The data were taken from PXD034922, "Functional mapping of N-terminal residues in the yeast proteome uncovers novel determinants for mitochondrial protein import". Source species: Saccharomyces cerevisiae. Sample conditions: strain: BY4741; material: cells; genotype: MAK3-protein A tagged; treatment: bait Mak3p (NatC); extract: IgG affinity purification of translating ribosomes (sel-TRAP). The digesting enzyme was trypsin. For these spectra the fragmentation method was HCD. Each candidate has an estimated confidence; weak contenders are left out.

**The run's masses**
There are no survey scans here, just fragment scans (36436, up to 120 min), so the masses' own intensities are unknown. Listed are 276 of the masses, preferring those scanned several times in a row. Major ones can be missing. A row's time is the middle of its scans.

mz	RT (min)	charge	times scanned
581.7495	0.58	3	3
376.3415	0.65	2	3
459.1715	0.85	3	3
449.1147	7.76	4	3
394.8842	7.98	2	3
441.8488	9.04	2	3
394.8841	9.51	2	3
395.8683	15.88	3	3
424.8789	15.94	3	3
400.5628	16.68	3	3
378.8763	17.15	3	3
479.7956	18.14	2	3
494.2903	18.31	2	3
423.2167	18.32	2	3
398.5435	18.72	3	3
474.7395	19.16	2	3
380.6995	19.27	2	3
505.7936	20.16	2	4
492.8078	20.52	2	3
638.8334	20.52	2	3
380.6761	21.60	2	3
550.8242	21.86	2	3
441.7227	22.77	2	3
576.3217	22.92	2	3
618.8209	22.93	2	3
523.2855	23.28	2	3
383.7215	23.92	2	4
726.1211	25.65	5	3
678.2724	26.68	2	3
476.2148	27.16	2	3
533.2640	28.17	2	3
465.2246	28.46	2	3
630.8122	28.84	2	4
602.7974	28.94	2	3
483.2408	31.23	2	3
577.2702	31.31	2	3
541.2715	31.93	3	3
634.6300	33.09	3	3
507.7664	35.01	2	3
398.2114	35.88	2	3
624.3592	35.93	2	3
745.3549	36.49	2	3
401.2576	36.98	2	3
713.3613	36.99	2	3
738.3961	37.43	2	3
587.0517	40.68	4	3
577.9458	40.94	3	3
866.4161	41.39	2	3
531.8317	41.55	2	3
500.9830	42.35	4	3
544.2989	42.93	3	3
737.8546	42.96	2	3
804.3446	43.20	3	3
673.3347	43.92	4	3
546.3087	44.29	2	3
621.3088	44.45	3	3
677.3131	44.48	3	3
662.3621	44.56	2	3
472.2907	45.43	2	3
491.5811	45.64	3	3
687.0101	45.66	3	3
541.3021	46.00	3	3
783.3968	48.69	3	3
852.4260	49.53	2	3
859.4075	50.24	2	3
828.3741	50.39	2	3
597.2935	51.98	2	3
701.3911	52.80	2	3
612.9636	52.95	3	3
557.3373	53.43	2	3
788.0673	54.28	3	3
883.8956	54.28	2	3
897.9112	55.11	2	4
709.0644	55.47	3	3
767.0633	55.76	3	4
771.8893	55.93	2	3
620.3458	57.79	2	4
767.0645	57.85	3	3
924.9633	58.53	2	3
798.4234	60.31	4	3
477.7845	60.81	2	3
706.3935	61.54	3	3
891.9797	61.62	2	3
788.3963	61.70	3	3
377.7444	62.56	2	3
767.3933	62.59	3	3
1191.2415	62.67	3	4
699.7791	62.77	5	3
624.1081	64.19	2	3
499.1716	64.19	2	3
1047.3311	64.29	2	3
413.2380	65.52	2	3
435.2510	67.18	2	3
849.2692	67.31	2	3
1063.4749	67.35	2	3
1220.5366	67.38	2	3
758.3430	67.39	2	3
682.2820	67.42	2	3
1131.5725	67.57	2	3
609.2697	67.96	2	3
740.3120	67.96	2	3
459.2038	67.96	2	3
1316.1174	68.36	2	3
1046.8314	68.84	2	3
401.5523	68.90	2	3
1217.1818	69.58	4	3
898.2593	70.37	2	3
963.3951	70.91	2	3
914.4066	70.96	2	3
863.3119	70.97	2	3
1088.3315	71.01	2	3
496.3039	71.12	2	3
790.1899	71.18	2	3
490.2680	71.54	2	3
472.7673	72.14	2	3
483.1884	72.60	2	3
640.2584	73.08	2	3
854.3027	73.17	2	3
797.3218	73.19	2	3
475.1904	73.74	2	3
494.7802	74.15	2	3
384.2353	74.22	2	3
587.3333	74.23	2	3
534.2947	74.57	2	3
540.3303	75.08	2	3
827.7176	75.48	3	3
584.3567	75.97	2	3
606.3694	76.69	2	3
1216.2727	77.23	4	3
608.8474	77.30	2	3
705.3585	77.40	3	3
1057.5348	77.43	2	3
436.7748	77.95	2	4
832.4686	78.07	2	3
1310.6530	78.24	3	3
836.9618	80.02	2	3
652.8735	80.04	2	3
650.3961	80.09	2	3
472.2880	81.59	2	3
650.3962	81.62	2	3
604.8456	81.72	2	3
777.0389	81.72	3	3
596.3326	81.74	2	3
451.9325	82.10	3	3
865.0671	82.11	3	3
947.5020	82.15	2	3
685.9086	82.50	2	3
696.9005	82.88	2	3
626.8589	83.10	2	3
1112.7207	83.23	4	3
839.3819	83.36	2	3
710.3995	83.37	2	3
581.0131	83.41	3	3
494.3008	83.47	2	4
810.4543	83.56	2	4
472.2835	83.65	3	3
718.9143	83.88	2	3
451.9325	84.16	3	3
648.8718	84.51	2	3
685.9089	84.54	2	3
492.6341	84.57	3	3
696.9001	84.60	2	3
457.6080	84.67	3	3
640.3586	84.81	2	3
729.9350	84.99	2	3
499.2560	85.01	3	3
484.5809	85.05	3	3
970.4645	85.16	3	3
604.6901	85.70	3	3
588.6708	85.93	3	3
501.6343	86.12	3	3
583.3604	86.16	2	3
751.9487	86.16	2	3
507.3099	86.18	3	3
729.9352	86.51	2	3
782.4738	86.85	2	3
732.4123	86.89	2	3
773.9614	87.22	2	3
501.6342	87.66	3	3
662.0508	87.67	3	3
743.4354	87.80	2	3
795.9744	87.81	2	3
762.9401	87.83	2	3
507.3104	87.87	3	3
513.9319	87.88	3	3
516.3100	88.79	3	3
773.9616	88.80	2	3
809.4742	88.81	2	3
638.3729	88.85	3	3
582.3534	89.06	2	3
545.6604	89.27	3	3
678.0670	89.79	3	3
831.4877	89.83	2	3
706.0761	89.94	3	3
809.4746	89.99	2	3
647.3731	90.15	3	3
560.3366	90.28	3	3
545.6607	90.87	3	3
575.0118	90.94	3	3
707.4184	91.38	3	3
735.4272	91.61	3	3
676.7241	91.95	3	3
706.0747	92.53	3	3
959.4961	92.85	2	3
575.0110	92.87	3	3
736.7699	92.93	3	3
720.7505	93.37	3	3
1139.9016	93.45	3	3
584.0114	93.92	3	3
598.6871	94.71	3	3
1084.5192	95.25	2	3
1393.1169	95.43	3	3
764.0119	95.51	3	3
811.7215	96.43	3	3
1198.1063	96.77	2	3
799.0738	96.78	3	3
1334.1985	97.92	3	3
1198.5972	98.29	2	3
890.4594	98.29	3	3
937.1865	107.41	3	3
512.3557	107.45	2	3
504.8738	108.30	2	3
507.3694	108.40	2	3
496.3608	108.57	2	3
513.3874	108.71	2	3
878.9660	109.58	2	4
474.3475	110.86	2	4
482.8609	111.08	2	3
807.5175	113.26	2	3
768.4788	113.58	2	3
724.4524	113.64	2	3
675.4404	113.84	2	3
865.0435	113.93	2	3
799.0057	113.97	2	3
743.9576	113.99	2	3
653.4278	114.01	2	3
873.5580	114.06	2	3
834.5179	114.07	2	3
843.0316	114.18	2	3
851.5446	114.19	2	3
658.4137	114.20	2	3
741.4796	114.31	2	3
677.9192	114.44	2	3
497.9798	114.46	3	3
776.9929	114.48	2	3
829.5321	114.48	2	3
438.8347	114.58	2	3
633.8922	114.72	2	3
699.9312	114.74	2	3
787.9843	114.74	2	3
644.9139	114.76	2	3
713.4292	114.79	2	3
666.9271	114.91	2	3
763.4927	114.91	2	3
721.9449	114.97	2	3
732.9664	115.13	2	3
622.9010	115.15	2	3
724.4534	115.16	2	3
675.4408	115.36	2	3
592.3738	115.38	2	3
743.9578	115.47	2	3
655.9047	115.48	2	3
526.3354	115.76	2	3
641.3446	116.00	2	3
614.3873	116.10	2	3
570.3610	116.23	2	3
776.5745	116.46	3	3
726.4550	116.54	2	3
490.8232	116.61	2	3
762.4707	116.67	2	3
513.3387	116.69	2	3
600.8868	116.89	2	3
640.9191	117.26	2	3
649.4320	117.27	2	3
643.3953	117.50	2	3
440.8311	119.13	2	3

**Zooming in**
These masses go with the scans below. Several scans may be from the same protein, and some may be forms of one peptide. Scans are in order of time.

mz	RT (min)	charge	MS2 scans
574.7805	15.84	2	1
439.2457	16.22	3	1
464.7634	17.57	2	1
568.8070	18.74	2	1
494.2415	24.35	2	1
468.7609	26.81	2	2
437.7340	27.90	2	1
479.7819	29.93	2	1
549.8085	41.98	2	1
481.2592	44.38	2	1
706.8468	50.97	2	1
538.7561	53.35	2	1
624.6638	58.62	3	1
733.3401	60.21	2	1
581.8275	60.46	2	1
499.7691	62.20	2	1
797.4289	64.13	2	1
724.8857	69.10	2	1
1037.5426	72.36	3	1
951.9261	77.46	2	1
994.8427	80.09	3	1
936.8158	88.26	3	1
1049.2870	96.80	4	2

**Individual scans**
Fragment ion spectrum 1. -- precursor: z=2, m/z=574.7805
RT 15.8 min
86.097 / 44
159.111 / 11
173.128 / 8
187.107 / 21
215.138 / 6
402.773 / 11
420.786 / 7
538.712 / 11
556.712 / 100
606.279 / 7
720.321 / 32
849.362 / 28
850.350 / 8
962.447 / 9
Assignments: y5 at 606.279, y6 at 720.321, y7 at 849.362, y8 at 962.447, b2 at 187.107, a2 at 159.111, immonium L/I at 86.097
Proposed sequence: VSIENTNESR [good]

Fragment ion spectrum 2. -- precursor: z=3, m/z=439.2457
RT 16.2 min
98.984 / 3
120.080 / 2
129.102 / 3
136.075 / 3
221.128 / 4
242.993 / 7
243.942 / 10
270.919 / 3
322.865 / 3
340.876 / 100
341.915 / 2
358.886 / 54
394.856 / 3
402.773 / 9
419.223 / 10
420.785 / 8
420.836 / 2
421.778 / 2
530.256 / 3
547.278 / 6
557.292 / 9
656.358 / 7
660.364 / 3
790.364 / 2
Assignments: y4 at 419.223, y5 at 547.278, y6 at 660.364, b5 at 557.292, b6 at 656.358, y1-H2O at 129.102, y5-NH3 at 530.256
Proposed sequence: KVEEAVLQSQGK [good]

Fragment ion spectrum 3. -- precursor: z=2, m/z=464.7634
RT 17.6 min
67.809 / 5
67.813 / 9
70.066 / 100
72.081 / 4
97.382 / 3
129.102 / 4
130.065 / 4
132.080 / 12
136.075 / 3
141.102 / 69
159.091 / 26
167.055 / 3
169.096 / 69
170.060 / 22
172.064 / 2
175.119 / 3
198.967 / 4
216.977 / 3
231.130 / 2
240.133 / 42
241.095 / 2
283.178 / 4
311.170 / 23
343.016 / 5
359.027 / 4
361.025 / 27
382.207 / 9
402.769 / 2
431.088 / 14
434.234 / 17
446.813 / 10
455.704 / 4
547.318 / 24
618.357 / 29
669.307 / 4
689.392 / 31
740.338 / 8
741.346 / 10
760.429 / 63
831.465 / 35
Assignments: y1 at 175.119, y4 at 434.234, y5 at 547.318, y6 at 618.357, y7 at 689.392, y8 at 760.429, y9 at 831.465, b2 at 169.096, b3 at 240.133, b4 at 311.170, b5 at 382.207, a2 at 141.102, a4 at 283.178, immonium P at 70.066
Proposed sequence: PAAAALASTR [firm]

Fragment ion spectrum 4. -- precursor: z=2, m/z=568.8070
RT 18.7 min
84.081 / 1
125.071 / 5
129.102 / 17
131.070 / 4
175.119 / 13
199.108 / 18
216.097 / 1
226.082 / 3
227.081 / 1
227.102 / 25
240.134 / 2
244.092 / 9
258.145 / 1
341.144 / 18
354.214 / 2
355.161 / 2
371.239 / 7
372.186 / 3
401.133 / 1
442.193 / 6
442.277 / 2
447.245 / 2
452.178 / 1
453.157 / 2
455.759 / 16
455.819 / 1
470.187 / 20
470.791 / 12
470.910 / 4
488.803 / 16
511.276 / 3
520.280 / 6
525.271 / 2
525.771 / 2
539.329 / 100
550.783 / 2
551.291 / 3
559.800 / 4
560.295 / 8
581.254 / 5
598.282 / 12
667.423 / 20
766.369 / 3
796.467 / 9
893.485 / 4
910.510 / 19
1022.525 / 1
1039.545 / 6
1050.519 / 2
Assignments: y1 at 175.119, y3 at 371.239, y4 at 442.277, y5 at 539.329, y6 at 667.423, y7 at 796.467, y8 at 910.510, y8²⁺ at 455.759, y9 at 1039.545, y9²⁺ at 520.280, b2 at 227.102, b3 at 341.144, b4 at 470.187, b5 at 598.282, b7 at 766.369, y3-NH3 at 354.214, y8-NH3 at 893.485, y8-NH3²⁺ at 447.245, y9-NH3 at 1022.525, y9-H2O²⁺ at 511.276, b4-H2O at 452.178, b4-NH3 at 453.157, b5-NH3 at 581.254, a2 at 199.108, a4 at 442.193, prec-H2O²⁺ at 559.800, prec-NH3²⁺ at 560.295, EN-CO internal at 216.097, EN-H2O internal at 226.082, EK-H2O internal at 240.134, EN internal at 244.092, EK internal at 258.145, NEK internal at 372.186, immonium K-NH3 at 84.081
Proposed sequence: PENEKPAPVR [firm]

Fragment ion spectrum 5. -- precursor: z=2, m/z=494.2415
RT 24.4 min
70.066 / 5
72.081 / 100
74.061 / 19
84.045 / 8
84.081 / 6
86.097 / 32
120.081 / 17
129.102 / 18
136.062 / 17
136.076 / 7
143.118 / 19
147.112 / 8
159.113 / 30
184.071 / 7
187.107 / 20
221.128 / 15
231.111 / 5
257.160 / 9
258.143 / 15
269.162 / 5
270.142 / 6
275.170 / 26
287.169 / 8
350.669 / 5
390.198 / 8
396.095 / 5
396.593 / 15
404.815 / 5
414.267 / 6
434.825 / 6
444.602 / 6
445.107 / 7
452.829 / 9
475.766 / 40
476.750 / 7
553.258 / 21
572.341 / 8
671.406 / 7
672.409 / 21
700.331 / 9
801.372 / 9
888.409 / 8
Assignments: y1 at 147.112, y2 at 275.170, y3 at 390.198, y4 at 553.258, y5 at 700.331, y5²⁺ at 350.669, y6 at 801.372, y7 at 888.409, b2 at 187.107, y1-H2O at 129.102, y2-H2O at 257.160, y2-NH3 at 258.143, b3-H2O at 270.142, a2 at 159.113, immonium V at 72.081, immonium T at 74.061, immonium Q-NH3 at 84.045, immonium K-NH3 at 84.081, immonium F at 120.081, immonium Y at 136.076
Proposed sequence: VSTFYDQK [firm]

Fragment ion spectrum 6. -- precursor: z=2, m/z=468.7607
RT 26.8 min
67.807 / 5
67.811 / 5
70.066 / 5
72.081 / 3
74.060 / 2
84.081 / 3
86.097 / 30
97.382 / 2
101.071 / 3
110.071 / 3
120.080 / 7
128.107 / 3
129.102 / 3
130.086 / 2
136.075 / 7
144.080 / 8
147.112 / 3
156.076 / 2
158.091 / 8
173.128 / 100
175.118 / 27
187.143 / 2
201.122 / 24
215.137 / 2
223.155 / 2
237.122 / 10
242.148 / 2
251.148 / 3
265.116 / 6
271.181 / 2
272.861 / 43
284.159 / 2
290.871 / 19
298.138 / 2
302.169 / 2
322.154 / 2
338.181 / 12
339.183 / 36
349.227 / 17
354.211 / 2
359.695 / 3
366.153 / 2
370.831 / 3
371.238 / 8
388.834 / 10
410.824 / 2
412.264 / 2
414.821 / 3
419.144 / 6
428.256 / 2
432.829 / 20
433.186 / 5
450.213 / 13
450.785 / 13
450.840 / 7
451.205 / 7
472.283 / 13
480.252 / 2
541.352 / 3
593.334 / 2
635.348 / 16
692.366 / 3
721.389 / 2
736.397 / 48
Assignments: y1 at 175.118, y3 at 371.238, y4 at 472.283, y5 at 635.348, y6 at 736.397, b2 at 201.122, b3 at 302.169, y1-NH3 at 158.091, y3-NH3 at 354.211, y6-H2O²⁺ at 359.695, b3-H2O at 284.159, a2 at 173.128, IT-CO internal at 187.143, IT internal at 215.137, TY-CO internal at 237.122, TY internal at 265.116, immonium P at 70.066, immonium V at 72.081, immonium T at 74.060, immonium L/I at 86.097, immonium Y at 136.075
Proposed sequence: SITYTPVR [firm]

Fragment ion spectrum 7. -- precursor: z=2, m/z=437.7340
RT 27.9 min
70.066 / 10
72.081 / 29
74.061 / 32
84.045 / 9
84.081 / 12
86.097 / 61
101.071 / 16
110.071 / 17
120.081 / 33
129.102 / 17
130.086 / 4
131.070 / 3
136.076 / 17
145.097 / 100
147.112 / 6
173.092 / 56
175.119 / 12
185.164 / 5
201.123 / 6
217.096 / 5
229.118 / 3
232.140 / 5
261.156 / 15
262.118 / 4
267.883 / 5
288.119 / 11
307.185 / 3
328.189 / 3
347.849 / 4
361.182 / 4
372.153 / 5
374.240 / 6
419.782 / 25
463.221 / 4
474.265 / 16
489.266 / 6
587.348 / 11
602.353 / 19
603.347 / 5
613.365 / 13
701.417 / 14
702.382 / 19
Assignments: y1 at 175.119, y2 at 232.140, y3 at 361.182, y4 at 474.265, y5 at 587.348, y6 at 702.382, b2 at 173.092, b3 at 288.119, a1 at 74.061, a2 at 145.097, DI-CO internal at 201.123, DI internal at 229.118, immonium E-H2O at 84.045, immonium L/I at 86.097
Proposed sequence: TADILEGR [firm]

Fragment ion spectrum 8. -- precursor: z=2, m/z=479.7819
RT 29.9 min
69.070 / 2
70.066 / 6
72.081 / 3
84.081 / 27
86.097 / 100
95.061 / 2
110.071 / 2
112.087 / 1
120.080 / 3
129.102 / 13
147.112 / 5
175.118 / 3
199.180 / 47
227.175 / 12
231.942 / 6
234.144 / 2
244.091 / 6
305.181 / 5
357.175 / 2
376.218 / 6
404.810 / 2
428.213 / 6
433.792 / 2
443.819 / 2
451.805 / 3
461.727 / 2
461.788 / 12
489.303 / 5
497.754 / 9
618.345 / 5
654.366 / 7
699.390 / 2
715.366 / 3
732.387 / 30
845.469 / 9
Assignments: y1 at 147.112, y2 at 234.144, y3 at 305.181, y4 at 376.218, y5 at 489.303, y6 at 618.345, y7 at 732.387, y8 at 845.469, b2 at 227.175, y1-H2O at 129.102, y7-NH3 at 715.366, a2 at 199.180, NE internal at 244.091, LNE internal at 357.175, NELA internal at 428.213, immonium K-NH3 at 84.081, immonium L/I at 86.097
Proposed sequence: ILNELAASK [firm]

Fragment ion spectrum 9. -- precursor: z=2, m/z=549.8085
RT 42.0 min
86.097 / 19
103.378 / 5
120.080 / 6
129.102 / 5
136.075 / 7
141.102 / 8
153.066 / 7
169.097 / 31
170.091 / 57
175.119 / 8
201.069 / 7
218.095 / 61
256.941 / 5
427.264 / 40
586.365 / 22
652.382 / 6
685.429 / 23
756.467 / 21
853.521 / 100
Assignments: y1 at 175.119, y5 at 586.365, y6 at 685.429, y7 at 756.467, y8 at 853.521, y8²⁺ at 427.264, a2 at 218.095, PA-CO internal at 141.102, PA internal at 169.097, immonium L/I at 86.097
Proposed sequence: NMPAVQVALR [firm]

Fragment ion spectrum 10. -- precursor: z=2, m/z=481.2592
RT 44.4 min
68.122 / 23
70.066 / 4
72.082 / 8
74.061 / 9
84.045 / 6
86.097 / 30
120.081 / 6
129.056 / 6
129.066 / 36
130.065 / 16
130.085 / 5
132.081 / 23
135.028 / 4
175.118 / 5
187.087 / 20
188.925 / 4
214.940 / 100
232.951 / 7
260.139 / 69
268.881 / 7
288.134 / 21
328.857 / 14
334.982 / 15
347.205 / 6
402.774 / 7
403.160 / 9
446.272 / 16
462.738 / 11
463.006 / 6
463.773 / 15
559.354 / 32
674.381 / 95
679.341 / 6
Assignments: y1 at 175.118, y3 at 347.205, y4 at 446.272, y5 at 559.354, y6 at 674.381, b2 at 288.134, b3 at 403.160, a1 at 74.061, a2 at 260.139, immonium V at 72.082, immonium L/I at 86.097
Proposed sequence: TWDLVTAR [firm]

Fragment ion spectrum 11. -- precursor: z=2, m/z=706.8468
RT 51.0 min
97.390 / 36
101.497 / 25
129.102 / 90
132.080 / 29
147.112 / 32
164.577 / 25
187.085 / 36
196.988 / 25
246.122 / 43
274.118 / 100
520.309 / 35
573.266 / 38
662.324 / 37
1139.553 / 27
Assignments: y1 at 147.112, y4 at 520.309, y10 at 1139.553, b2 at 274.118, y1-H2O at 129.102, a2 at 246.122
Proposed sequence: SWFEGGQTPIYK [tentative]

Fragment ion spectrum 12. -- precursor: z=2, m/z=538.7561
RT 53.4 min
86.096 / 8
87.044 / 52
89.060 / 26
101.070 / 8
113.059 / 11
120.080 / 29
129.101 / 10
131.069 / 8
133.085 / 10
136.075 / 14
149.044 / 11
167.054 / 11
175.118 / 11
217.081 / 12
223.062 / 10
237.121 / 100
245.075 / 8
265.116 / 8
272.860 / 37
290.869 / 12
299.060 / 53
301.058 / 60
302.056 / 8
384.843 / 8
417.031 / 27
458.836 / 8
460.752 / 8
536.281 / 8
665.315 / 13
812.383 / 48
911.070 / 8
Assignments: y1 at 175.118, y4 at 536.281, y5 at 665.315, y6 at 812.383, b2 at 265.116, a2 at 237.121, immonium F at 120.080, immonium Y at 136.075
Proposed sequence: TYFEVFDR [firm]

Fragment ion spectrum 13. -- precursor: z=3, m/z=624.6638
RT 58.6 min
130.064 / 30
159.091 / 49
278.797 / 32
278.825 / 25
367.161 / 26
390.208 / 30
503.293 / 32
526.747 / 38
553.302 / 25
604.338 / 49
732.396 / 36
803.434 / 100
Assignments: y4 at 390.208, y5 at 503.293, y6 at 604.338, y7 at 732.396, y8 at 803.434, immonium W at 159.091
Proposed sequence: QLTNLAGNAWAQTLGGTR [good]

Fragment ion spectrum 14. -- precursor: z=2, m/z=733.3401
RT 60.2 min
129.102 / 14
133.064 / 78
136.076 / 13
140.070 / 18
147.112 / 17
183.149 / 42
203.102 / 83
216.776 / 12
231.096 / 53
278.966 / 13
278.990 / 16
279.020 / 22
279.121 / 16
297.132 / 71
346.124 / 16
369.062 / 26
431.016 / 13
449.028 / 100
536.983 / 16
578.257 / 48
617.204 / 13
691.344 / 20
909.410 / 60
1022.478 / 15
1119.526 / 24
Assignments: -
Proposed sequence: unknown

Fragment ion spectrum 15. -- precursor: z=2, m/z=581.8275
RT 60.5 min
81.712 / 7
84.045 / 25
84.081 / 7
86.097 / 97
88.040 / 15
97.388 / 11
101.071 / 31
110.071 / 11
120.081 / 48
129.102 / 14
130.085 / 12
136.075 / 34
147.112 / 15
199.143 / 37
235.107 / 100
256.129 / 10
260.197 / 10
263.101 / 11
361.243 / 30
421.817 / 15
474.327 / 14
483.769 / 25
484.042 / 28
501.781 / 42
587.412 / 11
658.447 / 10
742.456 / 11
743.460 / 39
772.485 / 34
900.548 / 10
Assignments: y1 at 147.112, y2 at 260.197, y3 at 361.243, y4 at 474.327, y5 at 587.412, y6 at 658.447, y7 at 772.485, y8 at 900.548, b2 at 263.101, y1-H2O at 129.102, y1-NH3 at 130.085, a1 at 88.040, a2 at 235.107, immonium Q-NH3 at 84.045, immonium K-NH3 at 84.081, immonium L/I at 86.097, immonium Q at 101.071, immonium F at 120.081
Proposed sequence: DFQNALLTIK [firm]

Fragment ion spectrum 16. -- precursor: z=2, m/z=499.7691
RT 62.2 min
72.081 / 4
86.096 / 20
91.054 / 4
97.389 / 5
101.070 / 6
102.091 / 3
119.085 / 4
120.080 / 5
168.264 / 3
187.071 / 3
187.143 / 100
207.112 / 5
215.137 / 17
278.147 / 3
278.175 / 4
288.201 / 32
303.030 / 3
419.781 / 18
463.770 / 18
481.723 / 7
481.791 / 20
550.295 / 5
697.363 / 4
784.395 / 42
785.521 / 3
Assignments: y2 at 288.201, y4 at 550.295, y5 at 697.363, y6 at 784.395, b2 at 215.137, a2 at 187.143, immonium L/I at 86.096, immonium F at 120.080
Proposed sequence: TISFFDLR [firm]

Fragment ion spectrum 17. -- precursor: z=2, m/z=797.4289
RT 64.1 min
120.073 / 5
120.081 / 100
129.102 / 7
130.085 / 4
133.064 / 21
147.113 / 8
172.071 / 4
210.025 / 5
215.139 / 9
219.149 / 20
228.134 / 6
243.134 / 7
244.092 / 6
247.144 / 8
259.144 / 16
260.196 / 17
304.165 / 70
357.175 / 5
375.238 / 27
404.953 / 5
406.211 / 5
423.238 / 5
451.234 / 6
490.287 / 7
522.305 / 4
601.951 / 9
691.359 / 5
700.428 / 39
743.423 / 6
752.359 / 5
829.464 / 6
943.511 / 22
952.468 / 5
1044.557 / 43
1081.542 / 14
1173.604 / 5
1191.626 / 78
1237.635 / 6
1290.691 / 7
Assignments: y1 at 147.113, y2 at 260.196, y4 at 490.287, y6 at 700.428, y7 at 829.464, y8 at 943.511, y9 at 1044.557, y10 at 1191.626, y11 at 1290.691, b3 at 304.165, y1-NH3 at 130.085, y10-H2O at 1173.604, a2 at 129.102, LT internal at 215.139, FV-CO internal at 219.149, EI internal at 243.134, NE internal at 244.092, FV internal at 247.144, GFVF internal at 451.234, immonium F at 120.081
Proposed sequence: VGFVFTNEPLTEIK [firm]

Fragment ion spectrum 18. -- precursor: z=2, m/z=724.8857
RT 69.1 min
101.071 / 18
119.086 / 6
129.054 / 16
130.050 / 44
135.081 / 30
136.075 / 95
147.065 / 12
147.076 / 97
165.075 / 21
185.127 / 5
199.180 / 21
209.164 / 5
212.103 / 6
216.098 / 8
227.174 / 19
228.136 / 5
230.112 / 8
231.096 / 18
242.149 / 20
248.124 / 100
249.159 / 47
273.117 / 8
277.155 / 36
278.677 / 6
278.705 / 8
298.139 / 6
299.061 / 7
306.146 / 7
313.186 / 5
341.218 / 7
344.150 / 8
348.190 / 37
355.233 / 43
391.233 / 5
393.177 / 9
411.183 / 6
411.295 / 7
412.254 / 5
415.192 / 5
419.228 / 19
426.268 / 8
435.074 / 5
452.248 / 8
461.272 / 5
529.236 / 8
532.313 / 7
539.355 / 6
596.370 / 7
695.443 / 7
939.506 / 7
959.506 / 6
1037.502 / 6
Assignments: y1 at 147.076, y2 at 248.124, y3 at 411.183, b2 at 227.174, b3 at 355.233, b5 at 539.355, b6 at 596.370, b7 at 695.443, b9 at 939.506, y1-NH3 at 130.050, y2-H2O at 230.112, y2-NH3 at 231.096, y3-H2O at 393.177, b2-H2O at 209.164, a2 at 199.180, LA internal at 185.127, AGV internal at 228.136, LQ internal at 242.149, QLA internal at 313.186, LAGV internal at 341.218, LQLA internal at 426.268, immonium Q at 101.071, immonium Y at 136.075
Proposed sequence: LLQLAGVEDVYTQ [firm]

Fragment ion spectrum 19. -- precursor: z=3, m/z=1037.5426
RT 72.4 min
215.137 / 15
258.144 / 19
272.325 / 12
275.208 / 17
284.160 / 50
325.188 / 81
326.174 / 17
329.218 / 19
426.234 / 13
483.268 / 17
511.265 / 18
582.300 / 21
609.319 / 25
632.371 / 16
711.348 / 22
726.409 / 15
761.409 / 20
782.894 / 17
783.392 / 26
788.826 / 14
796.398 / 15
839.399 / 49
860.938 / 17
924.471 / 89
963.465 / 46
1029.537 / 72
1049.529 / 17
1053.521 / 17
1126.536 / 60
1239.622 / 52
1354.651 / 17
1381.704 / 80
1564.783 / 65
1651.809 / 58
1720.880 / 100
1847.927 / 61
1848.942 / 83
Assignments: y2 at 275.208, y6 at 632.371, y7 at 761.409, y9 at 963.465, y10 at 1126.536, y11 at 1239.622, y12 at 1354.651, y14 at 1564.783, y14²⁺ at 782.894, y15 at 1651.809, y17 at 1847.927, y17²⁺ at 924.471, y19²⁺ at 1029.537, b2 at 215.137, b4 at 426.234, b9 at 1053.521, PVS internal at 284.160, PNL internal at 325.188, PNLW internal at 511.265, PNLWA internal at 582.300, PVSPLD internal at 609.319, PNLWAE internal at 711.348, y14²⁺ M+1 at 783.392, y17 M+1 at 1848.942
Proposed sequence: LTPNLWAEQPLPVSPLDIYSDEASAQKK [good]

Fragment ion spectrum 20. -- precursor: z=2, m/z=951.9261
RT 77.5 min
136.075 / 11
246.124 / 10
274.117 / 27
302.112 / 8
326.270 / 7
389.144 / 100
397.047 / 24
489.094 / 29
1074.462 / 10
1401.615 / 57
Assignments: y9 at 1074.462, y12 at 1401.615, b2 at 274.117, b3 at 389.144, a2 at 246.124, WD internal at 302.112, immonium Y at 136.075
Proposed sequence: SWDIPMVSDVMMSYNK [good]

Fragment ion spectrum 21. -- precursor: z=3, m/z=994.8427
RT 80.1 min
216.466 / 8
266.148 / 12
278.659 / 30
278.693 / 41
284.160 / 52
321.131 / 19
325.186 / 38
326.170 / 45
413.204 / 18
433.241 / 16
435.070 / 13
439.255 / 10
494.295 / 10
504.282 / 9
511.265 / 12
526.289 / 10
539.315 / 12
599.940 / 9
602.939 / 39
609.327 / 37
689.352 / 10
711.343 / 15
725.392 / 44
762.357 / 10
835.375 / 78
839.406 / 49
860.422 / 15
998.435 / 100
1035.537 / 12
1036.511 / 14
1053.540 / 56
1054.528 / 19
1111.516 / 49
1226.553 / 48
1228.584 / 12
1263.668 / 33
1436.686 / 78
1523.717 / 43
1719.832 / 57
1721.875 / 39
Relative to scan 19, this peptide measures about 128.10 Da lighter. Shared peaks include that scan's b9. Shifted by that mass: scan 19's y6 to 504.282 (y5 here), y9 to 835.375 (y8 here), y10 to 998.435 (y9 here), y11 to 1111.516 (y10 here), y12 to 1226.553 (y11 here).
Assignments: y4 at 433.241, y5 at 504.282, y8 at 835.375, y9 at 998.435, y10 at 1111.516, y11 at 1226.553, y13 at 1436.686, y14 at 1523.717, y14²⁺ at 762.357, y16 at 1719.832, y16²⁺ at 860.422, b5 at 539.315, b6 at 725.392, b9 at 1053.540, b11 at 1263.668, b9-H2O at 1035.537, b9-NH3 at 1036.511, PVS-H2O internal at 266.148, PVS internal at 284.160, PNL internal at 325.186, PLD internal at 326.170, SPLD internal at 413.204, PLDI internal at 439.255, PLPVS internal at 494.295, PNLW internal at 511.265, PLDIYS internal at 689.352, PNLWAE internal at 711.343
Proposed sequence: LTPNLWAEQPLPVSPLDIYSDEASAQK [good]

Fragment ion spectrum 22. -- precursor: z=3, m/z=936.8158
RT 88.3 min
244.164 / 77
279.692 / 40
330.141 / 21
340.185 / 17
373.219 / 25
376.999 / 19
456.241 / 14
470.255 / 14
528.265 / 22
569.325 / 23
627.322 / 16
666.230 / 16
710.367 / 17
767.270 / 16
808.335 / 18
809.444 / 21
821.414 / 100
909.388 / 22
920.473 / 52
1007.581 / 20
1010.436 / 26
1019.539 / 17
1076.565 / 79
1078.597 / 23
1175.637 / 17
Assignments: y2 at 244.164, y7 at 808.335, y8 at 909.388, y9 at 1010.436, b4 at 470.255, b5 at 569.325, b9 at 1007.581, b10 at 1078.597, b11 at 1175.637, PEL internal at 340.185, LENV internal at 456.241
Proposed sequence: ILENVPELVAPYSIFLTTN[Deamidated]GNYDPK [fair]; alternatively ILENVPELVAPYSIFLTTNGN[Deamidated]YDPK [speculative]
The fragments leave the site open.

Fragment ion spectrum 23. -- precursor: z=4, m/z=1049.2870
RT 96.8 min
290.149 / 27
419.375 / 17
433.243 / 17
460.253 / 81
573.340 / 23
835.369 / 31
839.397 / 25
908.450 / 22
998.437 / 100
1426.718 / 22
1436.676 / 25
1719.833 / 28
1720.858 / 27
Compared with scan 21, this peptide measures about 1211.61 Da heavier. The peaks in common include that scan's y4, y8, y9, y13 and y16.
Assignments: y4 at 433.243, y8 at 835.369, y9 at 998.437, y13 at 1436.676, y16 at 1719.833, b3 at 290.149, b5 at 460.253, b6 at 573.340, b14 at 1426.718, y17-NH3²⁺ at 908.450
Proposed sequence: AAFVAIGNTYGFLTPNLWAEQPLPVSPLDIYSDEASAQK [tentative]

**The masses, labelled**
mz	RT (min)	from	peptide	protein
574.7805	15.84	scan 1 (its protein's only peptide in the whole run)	VSIENTNESR	YCR090C (rests on one peptide)
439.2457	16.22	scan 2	KVEEAVLQSQGK	NUG1
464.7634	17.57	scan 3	PAAAALASTR	ATP1
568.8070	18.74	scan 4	PENEKPAPVR	RPS15
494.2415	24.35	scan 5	VSTFYDQK	URB1
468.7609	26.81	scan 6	SITYTPVR	RPS15
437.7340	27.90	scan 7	TADILEGR	REX4
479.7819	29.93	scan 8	ILNELAASK	URB1
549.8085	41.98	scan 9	NMPAVQVALR	POL1
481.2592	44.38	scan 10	TWDLVTAR	YTM1
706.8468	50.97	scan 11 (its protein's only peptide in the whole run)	SWFEGGQTPIYK (uncertain)	MRPL10, if the peptide is right (rests on one peptide)
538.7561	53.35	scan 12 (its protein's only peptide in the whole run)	TYFEVFDR	BEM1 (rests on one peptide)
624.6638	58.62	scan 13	QLTNLAGNAWAQTLGGTR	POL1
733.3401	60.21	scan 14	unknown	-
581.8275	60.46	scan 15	DFQNALLTIK	YTA6
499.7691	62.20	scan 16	TISFFDLR	YGR054W
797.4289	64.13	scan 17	VGFVFTNEPLTEIK	RPP0
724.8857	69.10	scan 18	LLQLAGVEDVYTQ	RPS2
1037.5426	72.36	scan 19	LTPNLWAEQPLPVSPLDIYSDEASAQKK	RPS2
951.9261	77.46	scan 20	SWDIPMVSDVMMSYNK	URB1
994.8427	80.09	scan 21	LTPNLWAEQPLPVSPLDIYSDEASAQK	RPS2
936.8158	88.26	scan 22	ILENVPELVAPYSIFLTTN[Deamidated]GNYDPK (site uncertain)	URB1
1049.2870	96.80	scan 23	AAFVAIGNTYGFLTPNLWAEQPLPVSPLDIYSDEASAQK (uncertain)	RPS2, if the peptide is right

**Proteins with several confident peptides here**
- Scans 4 and 6: 2 peptides of Small ribosomal subunit protein uS19 (RPS15, Q01855). These scans cover residues 68-77 and 120-127 of its 142 residues.
- Scans 5, 8, 20 and 22: 4 peptides of Nucleolar pre-ribosomal-associated protein 1 (URB1, P34241). These scans cover residues 261-269, 359-383, 464-471 and 1578-1593 of its 1764 residues.
- Scans 9 and 13: 2 peptides of DNA polymerase alpha catalytic subunit A (POL1, P13382). These scans cover residues 776-793 and 1145-1154 of its 1468 residues.
- Scans 18, 19 and 21: 3 peptides of Small ribosomal subunit protein uS5 (RPS2, P25443). These scans cover residues 187-199 and 225-252 of its 254 residues. Scan 23 may belong here too.